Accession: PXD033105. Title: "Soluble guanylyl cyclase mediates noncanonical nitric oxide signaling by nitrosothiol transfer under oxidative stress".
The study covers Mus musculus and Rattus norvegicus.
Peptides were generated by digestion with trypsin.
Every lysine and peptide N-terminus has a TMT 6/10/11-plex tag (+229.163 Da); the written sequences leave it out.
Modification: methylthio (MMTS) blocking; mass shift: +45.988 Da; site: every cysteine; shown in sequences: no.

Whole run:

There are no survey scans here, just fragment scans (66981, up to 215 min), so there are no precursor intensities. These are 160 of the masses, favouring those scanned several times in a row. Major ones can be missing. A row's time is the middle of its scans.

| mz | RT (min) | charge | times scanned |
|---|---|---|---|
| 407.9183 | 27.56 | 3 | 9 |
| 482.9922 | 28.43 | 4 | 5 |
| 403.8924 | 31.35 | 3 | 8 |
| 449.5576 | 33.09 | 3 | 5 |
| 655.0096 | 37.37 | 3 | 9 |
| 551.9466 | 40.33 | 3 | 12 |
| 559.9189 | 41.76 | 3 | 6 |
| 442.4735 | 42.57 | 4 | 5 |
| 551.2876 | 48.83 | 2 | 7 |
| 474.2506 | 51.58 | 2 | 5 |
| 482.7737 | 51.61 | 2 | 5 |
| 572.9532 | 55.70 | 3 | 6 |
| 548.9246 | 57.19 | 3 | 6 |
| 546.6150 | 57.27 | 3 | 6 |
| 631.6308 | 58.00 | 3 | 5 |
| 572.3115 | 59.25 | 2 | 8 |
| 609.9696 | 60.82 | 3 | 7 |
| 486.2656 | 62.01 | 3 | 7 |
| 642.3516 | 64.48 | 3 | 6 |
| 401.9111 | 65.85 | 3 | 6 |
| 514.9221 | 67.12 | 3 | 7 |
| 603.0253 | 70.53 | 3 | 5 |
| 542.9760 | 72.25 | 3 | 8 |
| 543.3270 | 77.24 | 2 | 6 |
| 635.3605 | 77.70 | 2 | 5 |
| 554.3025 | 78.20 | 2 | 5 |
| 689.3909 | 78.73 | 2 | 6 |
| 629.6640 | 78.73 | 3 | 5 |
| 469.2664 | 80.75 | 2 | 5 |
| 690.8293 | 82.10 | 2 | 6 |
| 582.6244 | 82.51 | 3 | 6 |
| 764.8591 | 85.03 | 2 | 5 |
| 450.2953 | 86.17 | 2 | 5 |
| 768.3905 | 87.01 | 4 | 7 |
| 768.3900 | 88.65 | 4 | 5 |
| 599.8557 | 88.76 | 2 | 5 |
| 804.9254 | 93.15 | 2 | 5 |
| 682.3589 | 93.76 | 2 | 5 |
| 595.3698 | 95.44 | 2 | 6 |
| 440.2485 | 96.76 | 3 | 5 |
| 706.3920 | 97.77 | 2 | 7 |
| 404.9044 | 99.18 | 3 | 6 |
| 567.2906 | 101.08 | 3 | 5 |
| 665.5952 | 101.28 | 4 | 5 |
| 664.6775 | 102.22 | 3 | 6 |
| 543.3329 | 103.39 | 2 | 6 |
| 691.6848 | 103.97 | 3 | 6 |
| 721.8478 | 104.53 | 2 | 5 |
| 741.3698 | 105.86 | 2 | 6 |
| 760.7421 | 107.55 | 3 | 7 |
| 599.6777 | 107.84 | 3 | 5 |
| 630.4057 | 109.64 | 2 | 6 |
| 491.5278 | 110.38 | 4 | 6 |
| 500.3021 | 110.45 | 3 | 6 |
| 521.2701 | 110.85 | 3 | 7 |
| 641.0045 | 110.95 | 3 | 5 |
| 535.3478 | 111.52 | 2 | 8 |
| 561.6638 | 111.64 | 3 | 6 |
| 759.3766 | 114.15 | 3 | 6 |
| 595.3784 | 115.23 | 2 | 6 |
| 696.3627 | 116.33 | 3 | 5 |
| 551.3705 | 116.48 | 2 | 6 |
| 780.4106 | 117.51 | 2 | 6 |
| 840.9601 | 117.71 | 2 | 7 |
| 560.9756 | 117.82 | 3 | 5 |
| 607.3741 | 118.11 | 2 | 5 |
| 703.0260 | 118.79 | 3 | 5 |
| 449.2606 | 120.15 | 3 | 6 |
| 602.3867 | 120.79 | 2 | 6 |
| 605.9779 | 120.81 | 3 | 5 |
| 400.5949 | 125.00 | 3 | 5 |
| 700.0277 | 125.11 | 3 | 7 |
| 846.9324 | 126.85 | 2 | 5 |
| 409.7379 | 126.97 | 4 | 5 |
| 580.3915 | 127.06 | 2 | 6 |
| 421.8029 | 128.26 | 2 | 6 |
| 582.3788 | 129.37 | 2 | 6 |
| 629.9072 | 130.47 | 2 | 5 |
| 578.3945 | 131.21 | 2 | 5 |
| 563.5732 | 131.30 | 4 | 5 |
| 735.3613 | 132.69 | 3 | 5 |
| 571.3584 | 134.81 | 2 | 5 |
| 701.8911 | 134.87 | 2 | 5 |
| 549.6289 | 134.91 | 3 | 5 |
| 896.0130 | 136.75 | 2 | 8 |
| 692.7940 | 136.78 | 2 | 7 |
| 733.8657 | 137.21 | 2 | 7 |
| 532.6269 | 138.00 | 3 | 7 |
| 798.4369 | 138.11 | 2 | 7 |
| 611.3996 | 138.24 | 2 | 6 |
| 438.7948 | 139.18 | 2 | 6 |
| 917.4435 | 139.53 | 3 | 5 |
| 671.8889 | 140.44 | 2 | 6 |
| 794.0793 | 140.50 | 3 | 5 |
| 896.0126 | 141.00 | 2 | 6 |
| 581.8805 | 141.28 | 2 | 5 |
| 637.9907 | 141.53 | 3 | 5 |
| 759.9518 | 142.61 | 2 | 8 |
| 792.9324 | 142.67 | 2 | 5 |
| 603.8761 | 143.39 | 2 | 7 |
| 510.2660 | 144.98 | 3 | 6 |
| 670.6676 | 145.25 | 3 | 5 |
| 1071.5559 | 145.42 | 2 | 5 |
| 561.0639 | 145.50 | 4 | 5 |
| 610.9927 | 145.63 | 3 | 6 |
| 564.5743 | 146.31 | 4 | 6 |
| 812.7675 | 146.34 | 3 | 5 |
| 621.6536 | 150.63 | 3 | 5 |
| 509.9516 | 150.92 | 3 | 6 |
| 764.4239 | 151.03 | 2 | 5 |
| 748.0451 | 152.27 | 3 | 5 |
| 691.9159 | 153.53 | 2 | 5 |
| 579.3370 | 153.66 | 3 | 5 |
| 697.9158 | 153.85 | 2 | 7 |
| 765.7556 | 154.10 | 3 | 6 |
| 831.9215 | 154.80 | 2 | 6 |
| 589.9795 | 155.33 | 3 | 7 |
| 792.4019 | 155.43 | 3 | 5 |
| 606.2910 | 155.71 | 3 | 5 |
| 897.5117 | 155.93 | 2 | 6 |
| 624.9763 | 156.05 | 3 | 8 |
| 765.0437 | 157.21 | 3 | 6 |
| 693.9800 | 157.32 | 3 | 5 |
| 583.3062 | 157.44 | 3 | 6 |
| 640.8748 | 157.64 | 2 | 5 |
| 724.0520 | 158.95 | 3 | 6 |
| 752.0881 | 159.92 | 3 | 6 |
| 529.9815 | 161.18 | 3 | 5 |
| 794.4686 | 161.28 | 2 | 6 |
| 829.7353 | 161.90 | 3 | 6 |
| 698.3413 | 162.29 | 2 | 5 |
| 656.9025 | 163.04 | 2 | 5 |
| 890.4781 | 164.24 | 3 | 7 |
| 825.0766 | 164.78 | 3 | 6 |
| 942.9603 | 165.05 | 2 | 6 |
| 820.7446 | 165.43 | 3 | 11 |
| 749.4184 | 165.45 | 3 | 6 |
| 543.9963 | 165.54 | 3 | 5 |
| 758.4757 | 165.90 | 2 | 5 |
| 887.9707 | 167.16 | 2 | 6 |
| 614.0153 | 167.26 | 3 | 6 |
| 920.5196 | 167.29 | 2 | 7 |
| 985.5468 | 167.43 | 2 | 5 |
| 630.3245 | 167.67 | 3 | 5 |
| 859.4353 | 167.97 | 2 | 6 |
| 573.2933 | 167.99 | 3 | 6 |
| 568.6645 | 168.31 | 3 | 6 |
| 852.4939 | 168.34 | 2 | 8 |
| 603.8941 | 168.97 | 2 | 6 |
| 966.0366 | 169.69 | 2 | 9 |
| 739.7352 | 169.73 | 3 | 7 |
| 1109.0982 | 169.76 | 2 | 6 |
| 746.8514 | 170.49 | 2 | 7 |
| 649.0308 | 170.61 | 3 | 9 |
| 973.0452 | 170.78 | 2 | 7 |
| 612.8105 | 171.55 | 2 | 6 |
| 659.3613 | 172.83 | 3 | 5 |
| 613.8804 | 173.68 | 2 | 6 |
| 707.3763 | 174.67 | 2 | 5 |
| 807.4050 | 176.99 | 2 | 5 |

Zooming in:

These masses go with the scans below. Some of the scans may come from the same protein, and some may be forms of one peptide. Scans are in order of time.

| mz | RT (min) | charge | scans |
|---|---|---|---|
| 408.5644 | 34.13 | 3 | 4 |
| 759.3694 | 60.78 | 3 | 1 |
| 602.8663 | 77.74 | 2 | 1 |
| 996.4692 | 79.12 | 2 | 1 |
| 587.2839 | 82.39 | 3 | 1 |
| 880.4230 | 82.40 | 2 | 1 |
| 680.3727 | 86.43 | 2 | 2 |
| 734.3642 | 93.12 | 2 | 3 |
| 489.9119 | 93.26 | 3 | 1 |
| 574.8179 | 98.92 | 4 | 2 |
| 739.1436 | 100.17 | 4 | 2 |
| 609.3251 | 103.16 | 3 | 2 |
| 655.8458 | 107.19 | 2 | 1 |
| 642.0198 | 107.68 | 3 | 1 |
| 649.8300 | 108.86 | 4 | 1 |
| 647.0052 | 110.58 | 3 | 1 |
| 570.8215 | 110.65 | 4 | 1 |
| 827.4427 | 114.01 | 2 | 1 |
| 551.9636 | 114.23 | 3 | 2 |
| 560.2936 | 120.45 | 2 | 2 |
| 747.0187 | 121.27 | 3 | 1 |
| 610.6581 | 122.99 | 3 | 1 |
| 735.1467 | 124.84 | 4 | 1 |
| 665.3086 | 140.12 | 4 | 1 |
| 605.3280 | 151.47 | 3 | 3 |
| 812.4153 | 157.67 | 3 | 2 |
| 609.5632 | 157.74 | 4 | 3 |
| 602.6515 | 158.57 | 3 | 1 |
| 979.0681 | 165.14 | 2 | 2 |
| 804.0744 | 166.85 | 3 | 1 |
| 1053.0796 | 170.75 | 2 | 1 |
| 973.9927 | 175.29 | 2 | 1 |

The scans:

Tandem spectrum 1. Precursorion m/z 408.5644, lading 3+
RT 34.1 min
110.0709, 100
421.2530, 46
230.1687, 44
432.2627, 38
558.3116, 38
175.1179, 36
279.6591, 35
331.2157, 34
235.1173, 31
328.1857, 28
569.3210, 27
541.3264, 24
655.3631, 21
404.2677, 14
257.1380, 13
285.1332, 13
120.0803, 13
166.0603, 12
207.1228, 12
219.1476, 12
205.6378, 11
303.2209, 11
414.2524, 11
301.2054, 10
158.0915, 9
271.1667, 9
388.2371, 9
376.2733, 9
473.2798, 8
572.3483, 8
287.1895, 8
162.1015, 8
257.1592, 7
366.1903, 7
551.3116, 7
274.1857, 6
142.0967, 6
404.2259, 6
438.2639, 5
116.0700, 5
Labelled peaks: 175.1179 (y1); 274.1857 (y2); 421.2530 (y3); 558.3116 (y4); 279.6591 (y4^2); 655.3631 (y5); 328.1857 (y5^2); 331.2157 (b1); 432.2627 (b2); 569.3210 (b3); 158.0915 (y1-NH3); 257.1592 (y2-NH3); 404.2259 (y3-NH3); 414.2524 (b2-H2O); 551.3116 (b3-H2O); 303.2209 (a1); 404.2677 (a2); 541.3264 (a3); 207.1228 (int HP-CO); 235.1173 (int HP); 257.1380 (int HF-CO); 285.1332 (int HF); 110.0709 (Imm-H); 120.0803 (Imm-F); 230.1687 (intact tag)
Suggested sequence: TTHPHFVR
Match confidence: 99%

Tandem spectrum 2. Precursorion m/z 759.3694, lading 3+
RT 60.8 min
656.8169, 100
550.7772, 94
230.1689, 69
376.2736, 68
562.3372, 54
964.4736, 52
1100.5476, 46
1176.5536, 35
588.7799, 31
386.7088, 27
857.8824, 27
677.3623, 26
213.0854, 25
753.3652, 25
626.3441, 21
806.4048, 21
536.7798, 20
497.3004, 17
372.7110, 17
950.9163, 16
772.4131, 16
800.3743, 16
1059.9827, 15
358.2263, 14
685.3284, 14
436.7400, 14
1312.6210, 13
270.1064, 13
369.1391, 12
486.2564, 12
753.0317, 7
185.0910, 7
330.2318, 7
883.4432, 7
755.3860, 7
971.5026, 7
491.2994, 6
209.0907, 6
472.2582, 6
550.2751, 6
Labelled peaks: 376.2736 (y1); 491.2994 (y2); 562.3372 (y3); 677.3623 (y4); 806.4048 (y5); 964.4736 (y7); 1176.5536 (y9); 588.7799 (y9^2); 358.2263 (b1); 772.4131 (b4); 386.7088 (b4^2); 971.5026 (b6); 486.2564 (b6^2); 1100.5476 (b7); 550.7772 (b7^2); 1312.6210 (b9); 656.8169 (b9^2); 685.3284 (b10^2); 800.3743 (b12^2); 857.8824 (b13^2); 950.9163 (b15^2); 497.3004 (b2-NH3); 626.3441 (b3-NH3); 755.3860 (b4-NH3); 883.4432 (b5-NH3); 330.2318 (a1); 753.3652 (parent-H2O^3); 185.0910 (int PD-CO); 213.0854 (int PD); 270.1064 (int PDG); 230.1689 (intact tag)
Suggested sequence: QREEQAEPDGTEDADK
Match confidence: 99%

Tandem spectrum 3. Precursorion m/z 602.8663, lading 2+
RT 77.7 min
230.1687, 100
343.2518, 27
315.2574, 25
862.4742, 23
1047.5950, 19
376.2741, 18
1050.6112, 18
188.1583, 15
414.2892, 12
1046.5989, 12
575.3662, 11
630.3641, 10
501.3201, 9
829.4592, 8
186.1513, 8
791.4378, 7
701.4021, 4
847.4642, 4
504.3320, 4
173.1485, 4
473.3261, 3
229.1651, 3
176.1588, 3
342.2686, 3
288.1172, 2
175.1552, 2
Labelled peaks: 376.2741 (y1); 504.3320 (y2); 575.3662 (y3); 791.4378 (y5); 862.4742 (y6); 343.2518 (b1); 414.2892 (b2); 501.3201 (b3); 630.3641 (b4); 701.4021 (b5); 829.4592 (b6); 315.2574 (a1); 473.3261 (a3); 288.1172 (int ASE); 230.1687 (intact tag)
Suggested sequence: IASEAQK
Match confidence: 98%

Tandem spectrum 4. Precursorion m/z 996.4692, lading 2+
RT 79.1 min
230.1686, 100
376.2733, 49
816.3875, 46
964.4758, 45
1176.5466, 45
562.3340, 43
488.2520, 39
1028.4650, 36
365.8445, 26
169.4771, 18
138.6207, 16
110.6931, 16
Compared with scan 2, the neutral mass is about 284.16 Da lighter. Shared peaks include scan 2's y1, y3, y7 and y9. Moved by the same mass: that scan's b4 to 488.2520 (b2 here), b7 to 816.3875 (b5 here), b9 to 1028.4650 (b7 here).
Labelled peaks: 376.2733 (y1); 562.3340 (y3); 964.4758 (y7); 1176.5466 (y9); 488.2520 (b2); 816.3875 (b5); 1028.4650 (b7); 230.1686 (intact tag)
Suggested sequence: EEQAEPDGTEDADK
Match confidence: 90%

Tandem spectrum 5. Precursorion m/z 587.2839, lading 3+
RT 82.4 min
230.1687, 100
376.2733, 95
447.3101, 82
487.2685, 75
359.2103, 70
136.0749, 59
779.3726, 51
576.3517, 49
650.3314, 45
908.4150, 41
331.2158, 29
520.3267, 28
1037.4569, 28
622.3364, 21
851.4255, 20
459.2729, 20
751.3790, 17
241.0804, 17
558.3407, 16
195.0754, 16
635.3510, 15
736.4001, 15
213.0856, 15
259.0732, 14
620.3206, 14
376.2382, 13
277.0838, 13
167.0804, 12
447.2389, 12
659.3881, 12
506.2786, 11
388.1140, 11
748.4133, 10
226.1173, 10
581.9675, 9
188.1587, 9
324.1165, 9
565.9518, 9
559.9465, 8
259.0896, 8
Labelled peaks: 376.2733 (y1); 447.3101 (y2); 576.3517 (y3); 359.2103 (b1); 487.2685 (b2); 650.3314 (b3); 779.3726 (b4); 908.4150 (b5); 1037.4569 (b6); 558.3407 (y3-H2O); 659.3881 (y4-CH4SO); 331.2158 (a1); 459.2729 (a2); 622.3364 (a3); 751.3790 (a4); 565.9518 (parent-CH4SO^3); 241.0804 (int EE-H2O); 259.0732 (int EM(+15.99)-H2O); 259.0896 (int EE); 277.0838 (int EM(+15.99)); 136.0749 (Imm-Y); 230.1687 (intact tag)
Suggested sequence: EQYEEEM(+15.99)EAK
Match confidence: 99%

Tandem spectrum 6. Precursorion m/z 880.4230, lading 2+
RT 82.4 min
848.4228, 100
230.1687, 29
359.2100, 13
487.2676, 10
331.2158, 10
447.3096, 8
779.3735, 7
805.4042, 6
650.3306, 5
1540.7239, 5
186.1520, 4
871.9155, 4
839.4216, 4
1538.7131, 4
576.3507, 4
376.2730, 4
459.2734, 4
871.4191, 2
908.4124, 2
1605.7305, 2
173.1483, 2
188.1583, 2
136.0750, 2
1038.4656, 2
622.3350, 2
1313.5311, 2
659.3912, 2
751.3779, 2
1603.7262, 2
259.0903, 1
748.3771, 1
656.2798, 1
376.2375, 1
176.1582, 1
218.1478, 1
Same neutral mass as scan 5, in a different charge state and at about the same time. The peaks in common include scan 5's b1, b2, b3, b4, b5, y1, y2 and y3.
Labelled peaks: 376.2730 (y1); 447.3096 (y2); 576.3507 (y3); 359.2100 (b1); 487.2676 (b2); 650.3306 (b3); 779.3735 (b4); 908.4124 (b5); 1313.5311 (b8); 659.3912 (y4-CH4SO); 331.2158 (a1); 459.2734 (a2); 622.3350 (a3); 751.3779 (a4); 848.4228 (parent-CH4SO^2); 871.4191 (parent-H2O^2); 136.0750 (Imm-Y); 230.1687 (intact tag); 871.9155 (parent-H2O^2 13C)
Suggested sequence: EQYEEEM(+15.99)EAK
Match confidence: 99%

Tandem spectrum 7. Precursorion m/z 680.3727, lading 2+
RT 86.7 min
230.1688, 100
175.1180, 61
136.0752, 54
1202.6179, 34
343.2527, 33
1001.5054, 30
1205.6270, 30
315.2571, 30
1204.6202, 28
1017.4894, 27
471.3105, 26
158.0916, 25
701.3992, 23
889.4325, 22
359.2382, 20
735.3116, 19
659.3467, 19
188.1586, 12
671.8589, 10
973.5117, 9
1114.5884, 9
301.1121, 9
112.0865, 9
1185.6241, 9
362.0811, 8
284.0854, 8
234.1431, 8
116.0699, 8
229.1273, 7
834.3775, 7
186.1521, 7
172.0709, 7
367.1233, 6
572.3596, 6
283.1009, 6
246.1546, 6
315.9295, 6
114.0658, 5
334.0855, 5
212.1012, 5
Labelled peaks: 175.1180 (y1); 246.1546 (y2); 359.2382 (y3); 659.3467 (y6); 889.4325 (y8); 1017.4894 (y9); 343.2527 (b1); 471.3105 (b2); 572.3596 (b3); 701.3992 (b4); 1001.5054 (b7); 1114.5884 (b8); 1185.6241 (b9); 158.0916 (y1-NH3); 229.1273 (y2-NH3); 315.2571 (a1); 973.5117 (a7); 671.8589 (parent-NH3^2); 172.0709 (int NG); 283.1009 (int ENG-H2O); 301.1121 (int ENG); 112.0865 (Imm-R-NH3); 230.1688 (intact tag)
Suggested sequence: LQTENGELAR
Match confidence: 99%

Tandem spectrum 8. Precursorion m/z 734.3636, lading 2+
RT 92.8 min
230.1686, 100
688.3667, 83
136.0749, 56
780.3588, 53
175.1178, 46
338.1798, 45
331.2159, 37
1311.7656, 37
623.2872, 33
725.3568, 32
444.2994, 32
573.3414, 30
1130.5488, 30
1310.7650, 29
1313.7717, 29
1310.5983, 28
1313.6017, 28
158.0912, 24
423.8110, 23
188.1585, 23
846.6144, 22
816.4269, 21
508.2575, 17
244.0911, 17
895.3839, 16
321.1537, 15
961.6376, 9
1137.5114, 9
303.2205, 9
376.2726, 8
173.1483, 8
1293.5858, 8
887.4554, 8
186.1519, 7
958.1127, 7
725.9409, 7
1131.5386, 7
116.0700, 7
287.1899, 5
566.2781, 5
Labelled peaks: 175.1178 (y1); 338.1798 (y2); 780.3588 (y6); 895.3839 (y7); 1137.5114 (y9); 331.2159 (b1); 444.2994 (b2); 573.3414 (b3); 688.3667 (b4); 816.4269 (b5); 887.4554 (b6); 1130.5488 (b8); 158.0912 (y1-NH3); 321.1537 (y2-NH3); 303.2205 (a1); 725.3568 (parent-H2O^2); 244.0911 (int DQ); 136.0749 (Imm-Y); 230.1686 (intact tag)
Suggested sequence: TLEDQANEYR
Match confidence: 99%

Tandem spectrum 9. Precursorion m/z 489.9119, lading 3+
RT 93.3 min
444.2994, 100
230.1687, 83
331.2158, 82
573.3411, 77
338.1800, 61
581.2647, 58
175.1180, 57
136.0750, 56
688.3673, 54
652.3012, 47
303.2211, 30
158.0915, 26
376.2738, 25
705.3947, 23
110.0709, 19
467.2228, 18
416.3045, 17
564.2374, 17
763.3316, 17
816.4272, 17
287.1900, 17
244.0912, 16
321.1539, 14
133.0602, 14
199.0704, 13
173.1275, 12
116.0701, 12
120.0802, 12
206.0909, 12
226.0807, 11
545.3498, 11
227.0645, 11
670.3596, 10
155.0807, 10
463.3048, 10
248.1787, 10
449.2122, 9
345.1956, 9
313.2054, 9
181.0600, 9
The same neutral mass as scan 8, in a different charge state and at about the same time. Recurring here: scan 8's b1, b2, b3, b4, b5, y1 and y2.
Labelled peaks: 175.1180 (y1); 338.1800 (y2); 467.2228 (y3); 581.2647 (y4); 652.3012 (y5); 331.2158 (b1); 444.2994 (b2); 573.3411 (b3); 688.3673 (b4); 816.4272 (b5); 158.0915 (y1-NH3); 321.1539 (y2-NH3); 449.2122 (y3-H2O); 564.2374 (y4-NH3); 763.3316 (y6-NH3); 670.3596 (b4-H2O); 303.2211 (a1); 416.3045 (a2); 545.3498 (a3); 244.0912 (int DQ); 136.0750 (Imm-Y); 230.1687 (intact tag)
Suggested sequence: TLEDQANEYR
Match confidence: 99%

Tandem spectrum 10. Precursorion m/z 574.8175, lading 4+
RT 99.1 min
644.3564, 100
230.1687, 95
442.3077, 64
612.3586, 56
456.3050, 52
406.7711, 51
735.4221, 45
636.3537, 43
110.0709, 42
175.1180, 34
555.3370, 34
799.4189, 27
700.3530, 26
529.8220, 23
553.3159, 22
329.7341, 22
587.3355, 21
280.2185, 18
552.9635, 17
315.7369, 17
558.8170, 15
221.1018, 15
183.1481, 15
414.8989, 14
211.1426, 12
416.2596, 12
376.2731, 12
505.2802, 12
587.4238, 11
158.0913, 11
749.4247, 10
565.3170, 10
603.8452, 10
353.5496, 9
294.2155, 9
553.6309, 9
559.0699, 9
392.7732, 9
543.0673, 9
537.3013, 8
Labelled peaks: 175.1180 (y1); 416.2596 (y3); 553.3159 (y4); 700.3530 (y5); 799.4189 (y6); 505.2802 (y8^2); 587.4238 (b1); 294.2155 (b1^2); 329.7341 (b2^2); 406.7711 (b4^2); 456.3050 (b5^2); 529.8220 (b6^2); 587.3355 (b7^2); 644.3564 (b8^2); 749.4247 (b10^2); 158.0913 (y1-NH3); 636.3537 (y5-CH4SO); 735.4221 (y6-CH4SO); 558.8170 (parent-CH4SO^4); 183.1481 (int PL-CO); 211.1426 (int PL); 110.0709 (Imm-H); 230.1687 (intact tag); 559.0699 (parent-CH4SO^4 13C)
Suggested sequence: KAPGVM(+15.99)DNPLVM(+15.99)HQLR
Match confidence: 99%

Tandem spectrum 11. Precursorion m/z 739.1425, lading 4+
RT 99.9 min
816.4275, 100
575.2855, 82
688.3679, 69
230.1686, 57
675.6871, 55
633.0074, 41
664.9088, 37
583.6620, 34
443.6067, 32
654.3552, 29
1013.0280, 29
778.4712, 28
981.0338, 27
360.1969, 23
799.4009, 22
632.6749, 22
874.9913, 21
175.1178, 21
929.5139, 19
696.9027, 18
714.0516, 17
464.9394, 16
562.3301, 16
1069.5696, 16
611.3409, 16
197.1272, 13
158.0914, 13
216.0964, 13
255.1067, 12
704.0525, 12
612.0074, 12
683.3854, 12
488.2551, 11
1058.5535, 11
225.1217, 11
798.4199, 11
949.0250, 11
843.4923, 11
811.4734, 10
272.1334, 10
Labelled peaks: 175.1178 (y1); 360.1969 (y3); 488.2551 (y4); 575.2855 (y5); 688.3679 (y6); 816.4275 (y7); 929.5139 (y8); 1058.5535 (y9); 696.9027 (b6^2); 464.9394 (b6^3); 874.9913 (b9^2); 583.6620 (b9^3); 632.6749 (b10^3); 1013.0280 (b11^2); 675.6871 (b11^3); 1069.5696 (b12^2); 158.0914 (y1-NH3); 272.1334 (y2-NH3); 798.4199 (y7-H2O); 799.4009 (y7-NH3); 216.0964 (int SQ); 230.1686 (intact tag); 633.0074 (b10^3 13C)
Suggested sequence: KKM(+15.99)EGDLNEM(+15.99)EIQLSQANR
Match confidence: 99%

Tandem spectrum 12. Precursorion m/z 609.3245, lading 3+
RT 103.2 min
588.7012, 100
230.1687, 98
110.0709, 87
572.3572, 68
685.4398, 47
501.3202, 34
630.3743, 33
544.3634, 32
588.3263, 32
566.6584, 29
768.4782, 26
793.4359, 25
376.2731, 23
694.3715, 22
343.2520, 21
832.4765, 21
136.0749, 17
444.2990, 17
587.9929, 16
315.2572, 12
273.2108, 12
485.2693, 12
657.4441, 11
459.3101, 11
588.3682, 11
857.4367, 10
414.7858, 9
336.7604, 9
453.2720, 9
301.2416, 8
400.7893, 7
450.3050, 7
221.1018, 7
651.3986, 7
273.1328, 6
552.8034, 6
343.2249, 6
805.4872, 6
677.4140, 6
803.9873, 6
Labelled peaks: 376.2731 (y1); 694.3715 (y4); 857.4367 (y5); 343.2520 (b1); 444.2990 (b2); 501.3202 (b3); 572.3572 (b4); 685.4398 (b5); 832.4765 (b6); 485.2693 (b7^2); 459.3101 (y2-CH4SO); 630.3743 (y4-CH4SO); 793.4359 (y5-CH4SO); 768.4782 (b6-CH4SO); 315.2572 (a1); 544.3634 (a4); 657.4441 (a5); 587.9929 (parent-CH4SO^3); 110.0709 (Imm-H); 136.0749 (Imm-Y); 230.1687 (intact tag); 588.3263 (parent-CH4SO^3 13C)
Suggested sequence: LTGAIM(+15.99)HYGNM(+15.99)K
Match confidence: 99%

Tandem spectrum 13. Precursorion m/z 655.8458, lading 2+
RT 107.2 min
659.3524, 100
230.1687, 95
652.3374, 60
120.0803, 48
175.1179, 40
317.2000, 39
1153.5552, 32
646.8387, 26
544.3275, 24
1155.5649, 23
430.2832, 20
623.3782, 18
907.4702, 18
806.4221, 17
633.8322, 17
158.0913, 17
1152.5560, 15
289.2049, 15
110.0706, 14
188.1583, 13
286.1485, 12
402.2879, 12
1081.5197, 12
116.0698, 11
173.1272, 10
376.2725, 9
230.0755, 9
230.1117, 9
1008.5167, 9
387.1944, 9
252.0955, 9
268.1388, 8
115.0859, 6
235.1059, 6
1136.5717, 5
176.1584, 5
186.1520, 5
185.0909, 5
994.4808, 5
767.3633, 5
Labelled peaks: 175.1179 (y1); 652.3374 (y5); 767.3633 (y6); 994.4808 (y8); 317.2000 (b1); 430.2832 (b2); 544.3275 (b3); 659.3524 (b4); 806.4221 (b5); 907.4702 (b6); 1008.5167 (b7); 1136.5717 (b8); 158.0913 (y1-NH3); 286.1485 (y2-NH3); 387.1944 (y3-NH3); 289.2049 (a1); 402.2879 (a2); 646.8387 (parent-H2O^2); 230.0755 (int ND); 230.1117 (int TQ); 120.0803 (Imm-F); 230.1687 (intact tag)
Suggested sequence: SLNDFTTQR
Match confidence: 99%

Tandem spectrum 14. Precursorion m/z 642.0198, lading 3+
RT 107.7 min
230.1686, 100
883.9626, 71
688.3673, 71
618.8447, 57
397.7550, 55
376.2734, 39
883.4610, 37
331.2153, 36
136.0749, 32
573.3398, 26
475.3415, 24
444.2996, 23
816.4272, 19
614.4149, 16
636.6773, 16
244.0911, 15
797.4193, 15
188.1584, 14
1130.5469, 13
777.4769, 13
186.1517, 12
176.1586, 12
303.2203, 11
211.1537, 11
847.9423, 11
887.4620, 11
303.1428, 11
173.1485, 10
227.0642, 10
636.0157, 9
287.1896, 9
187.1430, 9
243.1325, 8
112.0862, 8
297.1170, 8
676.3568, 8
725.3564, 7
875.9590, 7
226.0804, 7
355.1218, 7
Relative to scan 9, the neutral mass is about 456.32 Da heavier. The peaks in common include that scan's b1, b2, b3, b4 and b5.
Labelled peaks: 376.2734 (y1); 475.3415 (y2); 397.7550 (y4^2); 618.8447 (y8^2); 676.3568 (y9^2); 797.4193 (y11^2); 331.2153 (b1); 444.2996 (b2); 573.3398 (b3); 688.3673 (b4); 816.4272 (b5); 887.4620 (b6); 1130.5469 (b8); 725.3564 (b10^2); 614.4149 (y3-NH3); 777.4769 (y4-NH3); 303.2203 (a1); 636.0157 (parent-H2O^3); 243.1325 (int LE); 244.0911 (int DQ); 112.0862 (Imm-R-NH3); 136.0749 (Imm-Y); 230.1686 (intact tag)
Suggested sequence: TLEDQANEYRVK
Match confidence: 99%

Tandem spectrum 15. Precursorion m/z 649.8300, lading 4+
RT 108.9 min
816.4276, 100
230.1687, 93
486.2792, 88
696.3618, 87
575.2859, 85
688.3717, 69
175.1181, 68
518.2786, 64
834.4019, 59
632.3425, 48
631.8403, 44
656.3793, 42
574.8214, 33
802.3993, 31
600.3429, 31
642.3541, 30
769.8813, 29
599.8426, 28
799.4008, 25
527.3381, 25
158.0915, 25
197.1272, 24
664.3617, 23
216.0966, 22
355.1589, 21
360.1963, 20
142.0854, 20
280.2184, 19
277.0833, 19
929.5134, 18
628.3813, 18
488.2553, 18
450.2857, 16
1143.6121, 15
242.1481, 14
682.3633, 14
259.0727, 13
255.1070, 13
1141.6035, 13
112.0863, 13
Relative to scan 11, this peptide measures about 357.25 Da lighter. The peaks in common include that scan's y1, y3, y4, y5, y6, y7 and y8. Shifted by that mass, divided by the ion's charge: scan 11's b6^2 to 518.2786 (b5^2 here), b9^2 to 696.3618 (b8^2 here), b11^2 to 834.4019 (b10^2 here).
Labelled peaks: 175.1181 (y1); 360.1963 (y3); 488.2553 (y4); 575.2859 (y5); 688.3717 (y6); 816.4276 (y7); 929.5134 (y8); 518.2786 (b5^2); 574.8214 (b6^2); 631.8403 (b7^2); 696.3618 (b8^2); 769.8813 (b9^2); 834.4019 (b10^2); 158.0915 (y1-NH3); 799.4008 (y7-NH3); 216.0966 (int SQ); 242.1481 (int IQ); 259.0727 (int M(+15.99)E-H2O); 277.0833 (int M(+15.99)E); 112.0863 (Imm-R-NH3); 230.1687 (intact tag); 632.3425 (b7^2 13C)
Suggested sequence: KM(+15.99)EGDLNEM(+15.99)EIQLSQANR
Match confidence: 99%

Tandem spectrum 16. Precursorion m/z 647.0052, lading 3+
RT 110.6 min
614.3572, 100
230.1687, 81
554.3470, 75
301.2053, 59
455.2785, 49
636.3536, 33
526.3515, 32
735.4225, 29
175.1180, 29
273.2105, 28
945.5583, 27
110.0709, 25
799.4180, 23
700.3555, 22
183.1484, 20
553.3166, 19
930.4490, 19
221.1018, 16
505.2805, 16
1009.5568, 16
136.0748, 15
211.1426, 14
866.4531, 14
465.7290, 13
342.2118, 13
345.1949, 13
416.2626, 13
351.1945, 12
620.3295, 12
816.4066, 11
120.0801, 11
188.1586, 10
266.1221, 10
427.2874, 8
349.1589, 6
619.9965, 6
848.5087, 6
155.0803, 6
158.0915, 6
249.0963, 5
Relative to scan 10, this peptide measures about 357.25 Da lighter. The peaks in common include that scan's y1, y3, y4, y5, y6 and y8^2.
Labelled peaks: 175.1180 (y1); 416.2626 (y3); 553.3166 (y4); 700.3555 (y5); 799.4180 (y6); 1009.5568 (y8); 505.2805 (y8^2); 301.2053 (b1); 455.2785 (b3); 554.3470 (b4); 816.4066 (b6); 930.4490 (b7); 158.0915 (y1-NH3); 636.3536 (y5-CH4SO); 735.4225 (y6-CH4SO); 848.5087 (y7-CH4SO); 945.5583 (y8-CH4SO); 866.4531 (b7-CH4SO); 273.2105 (a1); 427.2874 (a3); 526.3515 (a4); 155.0803 (int PG); 183.1484 (int PL-CO); 211.1426 (int PL); 266.1221 (int HQ); 110.0709 (Imm-H); 230.1687 (intact tag)
Suggested sequence: APGVM(+15.99)DNPLVM(+15.99)HQLR
Match confidence: 99%

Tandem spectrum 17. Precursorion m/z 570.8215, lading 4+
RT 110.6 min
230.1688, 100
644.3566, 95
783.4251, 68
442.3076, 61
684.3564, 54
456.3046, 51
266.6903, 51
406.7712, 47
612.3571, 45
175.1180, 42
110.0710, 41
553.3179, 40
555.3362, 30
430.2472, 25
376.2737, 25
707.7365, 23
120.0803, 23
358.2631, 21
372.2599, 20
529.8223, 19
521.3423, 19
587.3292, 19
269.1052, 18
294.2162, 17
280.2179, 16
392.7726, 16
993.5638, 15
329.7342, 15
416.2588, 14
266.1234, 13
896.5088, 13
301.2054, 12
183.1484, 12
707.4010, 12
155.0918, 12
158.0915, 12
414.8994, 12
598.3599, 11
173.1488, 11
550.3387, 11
Relative to scan 10, the neutral mass is about 15.98 Da lighter. Recurring here: that scan's b2^2, b4^2, b5^2, b6^2, b8^2, y1, y3 and y4. Moved by the same mass: scan 10's y5 to 684.3564, y6 to 783.4251.
Labelled peaks: 175.1180 (y1); 416.2588 (y3); 553.3179 (y4); 684.3564 (y5); 783.4251 (y6); 896.5088 (y7); 993.5638 (y8); 294.2162 (b1^2); 329.7342 (b2^2); 406.7712 (b4^2); 456.3046 (b5^2); 529.8223 (b6^2); 644.3566 (b8^2); 158.0915 (y1-NH3); 266.1234 (int HQ); 269.1052 (int MH); 110.0710 (Imm-H); 230.1688 (intact tag)
Suggested sequence: KAPGVM(+15.99)DNPLVMHQLR
Match confidence: 99%

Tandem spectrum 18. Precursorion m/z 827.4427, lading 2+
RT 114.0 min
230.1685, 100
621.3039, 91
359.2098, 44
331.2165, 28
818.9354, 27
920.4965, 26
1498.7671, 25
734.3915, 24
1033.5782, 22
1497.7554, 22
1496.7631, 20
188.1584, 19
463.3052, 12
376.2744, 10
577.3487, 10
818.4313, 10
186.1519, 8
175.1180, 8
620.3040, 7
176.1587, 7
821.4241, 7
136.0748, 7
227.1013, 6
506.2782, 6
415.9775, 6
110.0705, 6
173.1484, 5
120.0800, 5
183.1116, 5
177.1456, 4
Labelled peaks: 376.2744 (y1); 463.3052 (y2); 577.3487 (y3); 920.4965 (y6); 1033.5782 (y7); 359.2098 (b1); 506.2782 (b2); 621.3039 (b3); 734.3915 (b4); 821.4241 (b5); 331.2165 (a1); 818.4313 (parent-H2O^2); 818.9354 (parent-NH3^2); 120.0800 (Imm-F); 230.1685 (intact tag)
Suggested sequence: EFDISQQNSK
Match confidence: 99%

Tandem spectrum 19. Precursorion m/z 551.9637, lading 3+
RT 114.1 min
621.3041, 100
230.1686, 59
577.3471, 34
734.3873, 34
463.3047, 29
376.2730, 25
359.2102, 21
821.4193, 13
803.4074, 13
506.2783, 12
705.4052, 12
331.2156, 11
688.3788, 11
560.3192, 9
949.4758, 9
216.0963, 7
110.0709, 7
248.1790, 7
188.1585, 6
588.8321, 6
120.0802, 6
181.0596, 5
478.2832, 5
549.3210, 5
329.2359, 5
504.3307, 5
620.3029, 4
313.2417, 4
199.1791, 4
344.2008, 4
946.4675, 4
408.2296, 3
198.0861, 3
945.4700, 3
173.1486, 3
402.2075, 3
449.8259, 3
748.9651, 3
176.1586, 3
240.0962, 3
The same neutral mass as scan 18, at another charge and at about the same time. Recurring here: that scan's b1, b2, b3, b4, b5, y1, y2 and y3.
Labelled peaks: 376.2730 (y1); 463.3047 (y2); 577.3471 (y3); 705.4052 (y4); 359.2102 (b1); 506.2783 (b2); 621.3041 (b3); 734.3873 (b4); 821.4193 (b5); 949.4758 (b6); 560.3192 (y3-NH3); 688.3788 (y4-NH3); 344.2008 (y4-H2O^2); 408.2296 (y5-H2O^2); 803.4074 (b5-H2O); 331.2156 (a1); 478.2832 (a2); 198.0861 (int SQ-H2O); 216.0963 (int SQ); 120.0802 (Imm-F); 230.1686 (intact tag)
Suggested sequence: EFDISQQNSK
Match confidence: 99%

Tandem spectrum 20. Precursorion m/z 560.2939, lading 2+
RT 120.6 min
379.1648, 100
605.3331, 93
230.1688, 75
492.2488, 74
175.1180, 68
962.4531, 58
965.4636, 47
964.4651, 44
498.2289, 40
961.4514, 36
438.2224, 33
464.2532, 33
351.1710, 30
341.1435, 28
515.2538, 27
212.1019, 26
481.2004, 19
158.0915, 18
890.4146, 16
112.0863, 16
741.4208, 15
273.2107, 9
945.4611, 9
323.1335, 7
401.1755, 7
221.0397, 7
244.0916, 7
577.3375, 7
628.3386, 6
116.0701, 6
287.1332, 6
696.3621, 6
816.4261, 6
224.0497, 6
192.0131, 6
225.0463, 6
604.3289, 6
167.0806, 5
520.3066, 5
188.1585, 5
Labelled peaks: 175.1180 (y1); 515.2538 (y4); 628.3386 (y5); 741.4208 (y6); 379.1648 (b1); 492.2488 (b2); 605.3331 (b3); 816.4261 (b5); 945.4611 (b6); 158.0915 (y1-NH3); 287.1332 (y2-NH3); 401.1755 (y3-NH3); 498.2289 (y4-NH3); 351.1710 (a1); 464.2532 (a2); 577.3375 (a3); 212.1019 (int PN); 244.0916 (int NE); 323.1335 (int PNE-H2O); 341.1435 (int PNE); 112.0863 (Imm-R-NH3); 230.1688 (intact tag)
Suggested sequence: CIIPNER
Match confidence: 95%

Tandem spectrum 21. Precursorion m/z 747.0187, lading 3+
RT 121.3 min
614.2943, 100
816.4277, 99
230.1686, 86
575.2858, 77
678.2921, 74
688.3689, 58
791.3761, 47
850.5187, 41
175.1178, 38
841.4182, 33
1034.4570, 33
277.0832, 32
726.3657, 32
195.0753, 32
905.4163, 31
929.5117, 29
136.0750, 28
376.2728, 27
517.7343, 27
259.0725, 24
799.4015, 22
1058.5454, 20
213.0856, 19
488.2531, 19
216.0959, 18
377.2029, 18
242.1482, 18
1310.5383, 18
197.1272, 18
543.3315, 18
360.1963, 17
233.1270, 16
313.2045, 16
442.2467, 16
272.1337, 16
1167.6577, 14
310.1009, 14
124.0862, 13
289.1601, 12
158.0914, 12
Compared with scan 15, the neutral mass is about 357.26 Da lighter. Recurring here: that scan's y1, y3, y4, y5, y6, y7 and y8.
Labelled peaks: 175.1178 (y1); 289.1601 (y2); 360.1963 (y3); 488.2531 (y4); 575.2858 (y5); 688.3689 (y6); 816.4277 (y7); 929.5117 (y8); 1058.5454 (y9); 377.2029 (b1); 678.2921 (b4); 791.3761 (b5); 905.4163 (b6); 1034.4570 (b7); 1310.5383 (b9); 158.0914 (y1-NH3); 272.1337 (y2-NH3); 799.4015 (y7-NH3); 442.2467 (b2-CH4SO); 614.2943 (b4-CH4SO); 841.4182 (b6-CH4SO); 216.0959 (int SQ); 242.1482 (int IQ); 259.0725 (int EM(+15.99)-H2O); 277.0832 (int EM(+15.99)); 230.1686 (intact tag)
Suggested sequence: M(+15.99)EGDLNEM(+15.99)EIQLSQANR
Match confidence: 99%

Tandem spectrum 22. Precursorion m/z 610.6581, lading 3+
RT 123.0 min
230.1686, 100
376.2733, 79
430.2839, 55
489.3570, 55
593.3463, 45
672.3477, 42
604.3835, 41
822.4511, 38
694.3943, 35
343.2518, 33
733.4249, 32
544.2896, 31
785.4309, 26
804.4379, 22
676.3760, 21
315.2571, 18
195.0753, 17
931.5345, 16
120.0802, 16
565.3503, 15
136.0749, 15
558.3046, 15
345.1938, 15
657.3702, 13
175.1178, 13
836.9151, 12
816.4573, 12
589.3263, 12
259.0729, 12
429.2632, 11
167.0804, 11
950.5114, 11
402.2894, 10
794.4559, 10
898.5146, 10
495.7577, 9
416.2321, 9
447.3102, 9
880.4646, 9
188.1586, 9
Labelled peaks: 376.2733 (y1); 489.3570 (y2); 604.3835 (y3); 733.4249 (y4); 880.4646 (y5); 343.2518 (b1); 430.2839 (b2); 593.3463 (b3); 694.3943 (b4); 822.4511 (b5); 950.5114 (b6); 816.4573 (y5-CH4SO); 495.7577 (y6-H2O^2); 676.3760 (b4-H2O); 804.4379 (b5-H2O); 315.2571 (a1); 402.2894 (a2); 565.3503 (a3); 794.4559 (a5); 589.3263 (parent-CH4SO^3); 136.0749 (Imm-Y); 230.1686 (intact tag)
Suggested sequence: LSYTQQM(+15.99)EDLK
Match confidence: 99%

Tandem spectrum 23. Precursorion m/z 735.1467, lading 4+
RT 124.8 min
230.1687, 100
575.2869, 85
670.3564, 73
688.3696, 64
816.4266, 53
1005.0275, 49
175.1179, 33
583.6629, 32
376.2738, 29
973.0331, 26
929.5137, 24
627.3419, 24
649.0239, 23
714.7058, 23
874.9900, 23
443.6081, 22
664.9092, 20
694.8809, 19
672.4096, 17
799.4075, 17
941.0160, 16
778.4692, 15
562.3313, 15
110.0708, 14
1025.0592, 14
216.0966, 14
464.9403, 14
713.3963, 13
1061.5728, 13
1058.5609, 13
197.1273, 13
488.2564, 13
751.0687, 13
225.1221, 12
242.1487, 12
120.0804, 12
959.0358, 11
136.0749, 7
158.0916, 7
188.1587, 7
Against scan 11, this peptide measures about 15.98 Da lighter. The peaks in common include that scan's b9^3, y1, y4, y5, y6, y7, y8 and y9. Shifted by that mass, divided by the ion's charge: that scan's b10^3 to 627.3419, b11^2 to 1005.0275, b11^3 to 670.3564, b12^2 to 1061.5728.
Labelled peaks: 175.1179 (y1); 488.2564 (y4); 575.2869 (y5); 688.3696 (y6); 816.4266 (y7); 929.5137 (y8); 1058.5609 (y9); 464.9403 (b6^3); 874.9900 (b9^2); 583.6629 (b9^3); 627.3419 (b10^3); 1005.0275 (b11^2); 670.3564 (b11^3); 1061.5728 (b12^2); 158.0916 (y1-NH3); 799.4075 (y7-NH3); 216.0966 (int SQ); 242.1487 (int IQ); 230.1687 (intact tag)
Suggested sequence: KKM(+15.99)EGDLNEMEIQLSQANR
Match confidence: 95%

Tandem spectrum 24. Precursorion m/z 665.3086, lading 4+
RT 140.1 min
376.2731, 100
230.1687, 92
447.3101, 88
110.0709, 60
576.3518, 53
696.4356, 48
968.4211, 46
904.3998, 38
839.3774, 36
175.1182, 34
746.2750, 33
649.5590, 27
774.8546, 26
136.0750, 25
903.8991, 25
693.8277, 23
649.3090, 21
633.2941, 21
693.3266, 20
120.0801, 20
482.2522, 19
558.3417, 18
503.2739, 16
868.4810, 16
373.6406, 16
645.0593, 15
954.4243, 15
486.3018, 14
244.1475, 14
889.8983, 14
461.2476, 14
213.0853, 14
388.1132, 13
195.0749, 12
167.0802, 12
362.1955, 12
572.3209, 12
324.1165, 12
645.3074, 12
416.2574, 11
Relative to scan 6, the neutral mass is about 898.37 Da heavier. Recurring here: that scan's y1, y2 and y3.
Labelled peaks: 376.2731 (y1); 447.3101 (y2); 576.3518 (y3); 362.1955 (y4^2); 482.2522 (b2); 746.2750 (b4); 373.6406 (b4^2); 693.3266 (b9^2); 774.8546 (b10^2); 839.3774 (b11^2); 903.8991 (b12^2); 968.4211 (b13^2); 558.3417 (y3-H2O); 954.4243 (b6-H2O); 649.3090 (parent-CH4SO^4); 110.0709 (Imm-H); 136.0750 (Imm-Y); 230.1687 (intact tag); 649.5590 (parent-CH4SO^4 13C); 693.8277 (b9^2 13C); 904.3998 (b12^2 13C)
Suggested sequence: HDCDLLREQYEEEM(+15.99)EAK
Match confidence: 99%

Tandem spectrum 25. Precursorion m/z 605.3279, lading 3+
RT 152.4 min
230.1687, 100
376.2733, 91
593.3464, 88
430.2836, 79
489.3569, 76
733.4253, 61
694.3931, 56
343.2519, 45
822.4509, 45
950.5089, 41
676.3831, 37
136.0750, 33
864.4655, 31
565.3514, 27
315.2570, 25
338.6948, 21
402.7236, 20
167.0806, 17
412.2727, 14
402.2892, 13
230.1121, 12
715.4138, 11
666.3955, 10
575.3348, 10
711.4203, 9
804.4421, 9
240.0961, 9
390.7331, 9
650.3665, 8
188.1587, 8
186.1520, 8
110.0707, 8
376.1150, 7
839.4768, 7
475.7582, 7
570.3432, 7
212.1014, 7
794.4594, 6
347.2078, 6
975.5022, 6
Against scan 22, this peptide measures about 15.99 Da lighter. Shared peaks include scan 22's b2, b3, b4, b5, b6, y1, y2 and y4. Shifted by that mass: scan 22's y5 to 864.4655.
Labelled peaks: 376.2733 (y1); 489.3569 (y2); 733.4253 (y4); 864.4655 (y5); 343.2519 (b1); 430.2836 (b2); 593.3464 (b3); 694.3931 (b4); 822.4509 (b5); 950.5089 (b6); 715.4138 (y4-H2O); 975.5022 (y6-NH3); 412.2727 (b2-H2O); 575.3348 (b3-H2O); 676.3831 (b4-H2O); 804.4421 (b5-H2O); 315.2570 (a1); 402.2892 (a2); 565.3514 (a3); 666.3955 (a4); 794.4594 (a5); 212.1014 (int TQ-H2O); 230.1121 (int TQ); 376.1150 (int MED); 136.0750 (Imm-Y); 230.1687 (intact tag)
Suggested sequence: LSYTQQMEDLK
Match confidence: 99%

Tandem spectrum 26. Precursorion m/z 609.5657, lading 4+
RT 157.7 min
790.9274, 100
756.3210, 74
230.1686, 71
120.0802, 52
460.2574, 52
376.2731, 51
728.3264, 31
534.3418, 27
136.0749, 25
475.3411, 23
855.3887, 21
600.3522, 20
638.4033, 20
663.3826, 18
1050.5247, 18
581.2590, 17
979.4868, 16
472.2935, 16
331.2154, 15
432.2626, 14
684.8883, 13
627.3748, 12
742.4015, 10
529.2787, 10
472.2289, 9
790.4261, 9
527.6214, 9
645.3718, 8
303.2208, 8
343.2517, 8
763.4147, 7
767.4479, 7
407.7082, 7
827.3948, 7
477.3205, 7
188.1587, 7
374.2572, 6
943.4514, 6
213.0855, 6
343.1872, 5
Labelled peaks: 376.2731 (y1); 475.3411 (y2); 638.4033 (y3); 767.4479 (y4); 627.3748 (y6^2); 684.8883 (y7^2); 742.4015 (y8^2); 790.9274 (y9^2); 527.6214 (y9^3); 331.2154 (b1); 460.2574 (b2); 756.3210 (b4); 855.3887 (b5); 979.4868 (y12-H2O^2); 303.2208 (a1); 432.2626 (a2); 581.2590 (a3); 728.3264 (a4); 827.3948 (a5); 213.0855 (int PD); 943.4514 (int PDDKEE); 120.0802 (Imm-F); 136.0749 (Imm-Y); 230.1686 (intact tag)
Suggested sequence: TECFVPDDKEEYVK
Match confidence: 99%

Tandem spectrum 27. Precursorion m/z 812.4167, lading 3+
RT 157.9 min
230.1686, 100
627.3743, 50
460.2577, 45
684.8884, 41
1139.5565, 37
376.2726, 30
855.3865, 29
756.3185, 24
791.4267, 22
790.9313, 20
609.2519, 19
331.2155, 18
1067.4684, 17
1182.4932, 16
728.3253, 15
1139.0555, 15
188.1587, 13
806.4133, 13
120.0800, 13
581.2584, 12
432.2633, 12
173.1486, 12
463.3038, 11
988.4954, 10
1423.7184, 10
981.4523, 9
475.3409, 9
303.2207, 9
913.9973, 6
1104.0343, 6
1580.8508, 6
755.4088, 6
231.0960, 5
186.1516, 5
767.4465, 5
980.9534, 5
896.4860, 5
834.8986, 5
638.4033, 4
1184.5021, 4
Same neutral mass as scan 26, in a different charge state and at about the same time. Recurring here: scan 26's b5, y1, y2, y3, y4, y6^2, y7^2 and y9^2.
Labelled peaks: 376.2726 (y1); 475.3409 (y2); 638.4033 (y3); 767.4465 (y4); 896.4860 (y5); 627.3743 (y6^2); 684.8884 (y7^2); 1580.8508 (y9); 790.9313 (y9^2); 913.9973 (y11^2); 988.4954 (y12^2); 331.2155 (b1); 460.2577 (b2); 609.2519 (b3); 756.3185 (b4); 855.3865 (b5); 1067.4684 (b7); 1182.4932 (b8); 834.8986 (b10^2); 980.9534 (b12^2); 303.2207 (a1); 432.2633 (a2); 581.2584 (a3); 728.3253 (a4); 806.4133 (parent-H2O^3); 120.0800 (Imm-F); 230.1686 (intact tag); 791.4267 (y9^2 13C); 981.4523 (b12^2 13C)
Suggested sequence: TECFVPDDKEEYVK
Match confidence: 99%

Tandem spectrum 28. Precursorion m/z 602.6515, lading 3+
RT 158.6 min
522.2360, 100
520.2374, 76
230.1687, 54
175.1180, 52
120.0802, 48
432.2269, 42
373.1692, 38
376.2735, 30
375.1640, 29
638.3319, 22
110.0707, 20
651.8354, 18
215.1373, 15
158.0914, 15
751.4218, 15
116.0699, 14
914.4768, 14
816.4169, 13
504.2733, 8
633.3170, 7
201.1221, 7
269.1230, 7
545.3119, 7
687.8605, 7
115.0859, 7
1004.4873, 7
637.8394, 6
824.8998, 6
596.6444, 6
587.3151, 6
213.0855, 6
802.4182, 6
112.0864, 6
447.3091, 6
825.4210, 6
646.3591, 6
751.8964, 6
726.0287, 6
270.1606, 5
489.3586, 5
Labelled peaks: 175.1180 (y1); 504.2733 (y4); 633.3170 (y5); 1004.4873 (y8); 687.8605 (y11^2); 432.2269 (b2); 545.3119 (b3); 646.3591 (b4); 587.3151 (b8^2); 651.8354 (b9^2); 751.8964 (b11^2); 816.4169 (b12^2); 158.0914 (y1-NH3); 373.1692 (y6-NH3^2); 914.4768 (b6-NH3); 596.6444 (parent-H2O^3); 112.0864 (Imm-R-NH3); 230.1687 (intact tag)
Suggested sequence: SDLTRELEEISER
Match confidence: 99%

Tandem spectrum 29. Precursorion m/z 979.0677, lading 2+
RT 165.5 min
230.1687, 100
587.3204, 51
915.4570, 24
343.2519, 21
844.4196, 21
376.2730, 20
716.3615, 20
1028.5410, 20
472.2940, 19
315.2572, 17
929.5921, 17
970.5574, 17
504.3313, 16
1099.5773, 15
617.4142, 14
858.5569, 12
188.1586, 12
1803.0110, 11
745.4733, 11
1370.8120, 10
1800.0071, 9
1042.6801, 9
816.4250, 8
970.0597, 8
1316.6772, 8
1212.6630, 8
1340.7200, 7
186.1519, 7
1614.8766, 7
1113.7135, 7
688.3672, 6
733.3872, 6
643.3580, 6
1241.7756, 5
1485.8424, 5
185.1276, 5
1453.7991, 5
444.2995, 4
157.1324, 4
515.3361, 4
Labelled peaks: 376.2730 (y1); 504.3313 (y2); 617.4142 (y3); 745.4733 (y4); 858.5569 (y5); 929.5921 (y6); 1042.6801 (y7); 1113.7135 (y8); 1241.7756 (y9); 1370.8120 (y10); 1485.8424 (y11); 1614.8766 (y12); 343.2519 (b1); 472.2940 (b2); 587.3204 (b3); 716.3615 (b4); 844.4196 (b5); 915.4570 (b6); 1028.5410 (b7); 1099.5773 (b8); 1212.6630 (b9); 1340.7200 (b10); 1453.7991 (b11); 315.2572 (a1); 444.2995 (a2); 688.3672 (a4); 816.4250 (a5); 970.0597 (parent-H2O^2); 970.5574 (parent-NH3^2); 157.1324 (int AL-CO); 185.1276 (int AL); 230.1687 (intact tag)
Suggested sequence: IEDEQALALQLQK
Match confidence: 99%

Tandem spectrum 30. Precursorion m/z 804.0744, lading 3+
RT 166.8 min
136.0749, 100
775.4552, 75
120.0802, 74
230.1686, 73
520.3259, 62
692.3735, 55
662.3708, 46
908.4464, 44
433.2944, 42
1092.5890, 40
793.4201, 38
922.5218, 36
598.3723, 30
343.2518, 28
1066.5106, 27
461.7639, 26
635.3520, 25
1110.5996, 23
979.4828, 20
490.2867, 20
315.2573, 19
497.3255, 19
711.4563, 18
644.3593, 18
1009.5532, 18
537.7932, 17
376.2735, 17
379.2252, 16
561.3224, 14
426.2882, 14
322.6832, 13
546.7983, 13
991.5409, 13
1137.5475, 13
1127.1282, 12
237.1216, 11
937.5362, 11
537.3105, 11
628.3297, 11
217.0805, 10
Labelled peaks: 376.2735 (y1); 433.2944 (y2); 520.3259 (y3); 635.3520 (y4); 692.3735 (y5); 793.4201 (y6); 908.4464 (y7); 979.4828 (y8); 1066.5106 (y9); 1137.5475 (y10); 343.2518 (b1); 490.2867 (b2); 561.3224 (b3); 662.3708 (b4); 775.4552 (b5); 922.5218 (b6); 1009.5532 (b7); 1110.5996 (b8); 426.2882 (b2-CH4SO); 497.3255 (b3-CH4SO); 598.3723 (b4-CH4SO); 644.3593 (b4-H2O); 711.4563 (b5-CH4SO); 991.5409 (b7-H2O); 1092.5890 (b8-H2O); 315.2573 (a1); 217.0805 (int DT); 120.0802 (Imm-F); 136.0749 (Imm-Y); 230.1686 (intact tag)
Suggested sequence: LM(+15.99)ATLFSTYASADTGDSGK
Match confidence: 99%

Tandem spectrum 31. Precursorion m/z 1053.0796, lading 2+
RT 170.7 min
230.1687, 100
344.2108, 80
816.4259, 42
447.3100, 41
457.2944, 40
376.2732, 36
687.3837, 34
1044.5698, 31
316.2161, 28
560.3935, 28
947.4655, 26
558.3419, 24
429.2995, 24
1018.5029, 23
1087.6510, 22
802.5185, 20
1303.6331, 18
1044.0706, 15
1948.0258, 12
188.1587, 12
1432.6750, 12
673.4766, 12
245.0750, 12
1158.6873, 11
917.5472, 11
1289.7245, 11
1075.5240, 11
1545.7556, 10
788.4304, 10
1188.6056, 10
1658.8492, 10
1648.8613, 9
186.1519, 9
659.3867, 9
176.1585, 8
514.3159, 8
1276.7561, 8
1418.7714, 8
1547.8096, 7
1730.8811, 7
Labelled peaks: 376.2732 (y1); 447.3100 (y2); 560.3935 (y3); 673.4766 (y4); 802.5185 (y5); 917.5472 (y6); 1087.6510 (y8); 1158.6873 (y9); 1289.7245 (y10); 1418.7714 (y11); 1547.8096 (y12); 1648.8613 (y13); 344.2108 (b1); 457.2944 (b2); 558.3419 (b3); 687.3837 (b4); 816.4259 (b5); 947.4655 (b6); 1018.5029 (b7); 1075.5240 (b8); 1188.6056 (b9); 1303.6331 (b10); 1432.6750 (b11); 1545.7556 (b12); 1658.8492 (b13); 316.2161 (a1); 429.2995 (a2); 659.3867 (a4); 788.4304 (a5); 1044.0706 (parent-H2O^2); 1044.5698 (parent-NH3^2); 245.0750 (int DE); 230.1687 (intact tag)
Suggested sequence: NLTEEMAGLDEIIAK
Match confidence: 99%

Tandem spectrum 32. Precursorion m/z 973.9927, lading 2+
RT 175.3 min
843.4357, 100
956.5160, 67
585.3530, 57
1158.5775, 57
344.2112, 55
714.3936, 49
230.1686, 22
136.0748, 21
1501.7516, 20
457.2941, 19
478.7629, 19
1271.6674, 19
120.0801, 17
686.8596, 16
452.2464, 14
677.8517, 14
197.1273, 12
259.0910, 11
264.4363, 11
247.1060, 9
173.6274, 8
Labelled peaks: 344.2112 (b1); 457.2941 (b2); 585.3530 (b3); 714.3936 (b4); 843.4357 (b5); 956.5160 (b6); 1158.5775 (b8); 1271.6674 (b9); 1501.7516 (b11); 259.0910 (int EE); 230.1686 (intact tag)
Suggested sequence: NLQEEISDLTEQLGE
Match confidence: 90%

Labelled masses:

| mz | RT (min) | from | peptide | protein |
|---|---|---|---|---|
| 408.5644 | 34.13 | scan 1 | TTHPHFVR | Myh6 (or a close relative) |
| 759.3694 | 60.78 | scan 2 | QREEQAEPDGTEDADK | Myh6 |
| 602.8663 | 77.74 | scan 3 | IASEAQK | Myh6 (or a close relative) |
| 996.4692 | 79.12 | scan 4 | EEQAEPDGTEDADK | Myh6 |
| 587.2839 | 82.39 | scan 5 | EQYEEEM(+15.99)EAK | Myh6 |
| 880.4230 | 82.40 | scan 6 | EQYEEEM(+15.99)EAK | Myh6 |
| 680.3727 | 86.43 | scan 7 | LQTENGELAR | Myh6 |
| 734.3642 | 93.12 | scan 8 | TLEDQANEYR | Myh6 |
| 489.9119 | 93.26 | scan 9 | TLEDQANEYR | Myh6 |
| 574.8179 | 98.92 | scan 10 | KAPGVM(+15.99)DNPLVM(+15.99)HQLR | Myh6 |
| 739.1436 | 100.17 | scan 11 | KKM(+15.99)EGDLNEM(+15.99)EIQLSQANR | Myh6 |
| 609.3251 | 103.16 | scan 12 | LTGAIM(+15.99)HYGNM(+15.99)K | Myh6 |
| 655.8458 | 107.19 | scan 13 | SLNDFTTQR | Myh6 |
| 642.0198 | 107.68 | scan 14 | TLEDQANEYRVK | Myh6 |
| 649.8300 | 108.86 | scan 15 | KM(+15.99)EGDLNEM(+15.99)EIQLSQANR | Myh6 |
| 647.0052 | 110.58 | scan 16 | APGVM(+15.99)DNPLVM(+15.99)HQLR | Myh6 |
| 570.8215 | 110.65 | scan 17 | KAPGVM(+15.99)DNPLVMHQLR | Myh6 |
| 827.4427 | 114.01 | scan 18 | EFDISQQNSK | Myh6 |
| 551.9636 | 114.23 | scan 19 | EFDISQQNSK | Myh6 |
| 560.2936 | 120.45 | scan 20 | CIIPNER | Myh6 |
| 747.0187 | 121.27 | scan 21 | M(+15.99)EGDLNEM(+15.99)EIQLSQANR | Myh6 |
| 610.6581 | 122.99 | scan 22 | LSYTQQM(+15.99)EDLK | Myh6 |
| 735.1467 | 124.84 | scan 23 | KKM(+15.99)EGDLNEMEIQLSQANR | Myh6 |
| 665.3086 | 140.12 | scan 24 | HDCDLLREQYEEEM(+15.99)EAK | Myh6 |
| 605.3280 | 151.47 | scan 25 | LSYTQQMEDLK | Myh6 |
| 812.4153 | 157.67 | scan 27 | TECFVPDDKEEYVK | Myh6 |
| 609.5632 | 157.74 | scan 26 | TECFVPDDKEEYVK | Myh6 |
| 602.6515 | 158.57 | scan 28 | SDLTRELEEISER | Myh6 |
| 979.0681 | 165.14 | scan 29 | IEDEQALALQLQK | Myh6 |
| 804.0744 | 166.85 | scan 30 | LM(+15.99)ATLFSTYASADTGDSGK | Myh6 |
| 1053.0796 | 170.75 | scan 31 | NLTEEMAGLDEIIAK | Myh6 |
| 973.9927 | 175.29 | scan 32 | NLQEEISDLTEQLGE | Myh6 |

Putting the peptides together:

- Scans 1, 2, 3, 4, 5, 6, 7, 8, 9, 10, 11, 12, 13, 14, 15, 16, 17, 18, 19, 20, 21, 22, 23, 24, 25, 26, 27, 28, 29, 30, 31 and 32: 25 peptides of Myosin-6 (Myh6, P02563, Rattus norvegicus). These scans cover residues 34-47, 352-363, 368-383, 616-634, 665-695, 978-992, 1085-1107, 1138-1150, 1252-1263, 1270-1278, 1281-1290, 1307-1317, 1339-1355, 1505-1519 and 1617-1642 of its 1938 residues. 2 of the peptides could also come from a close relative.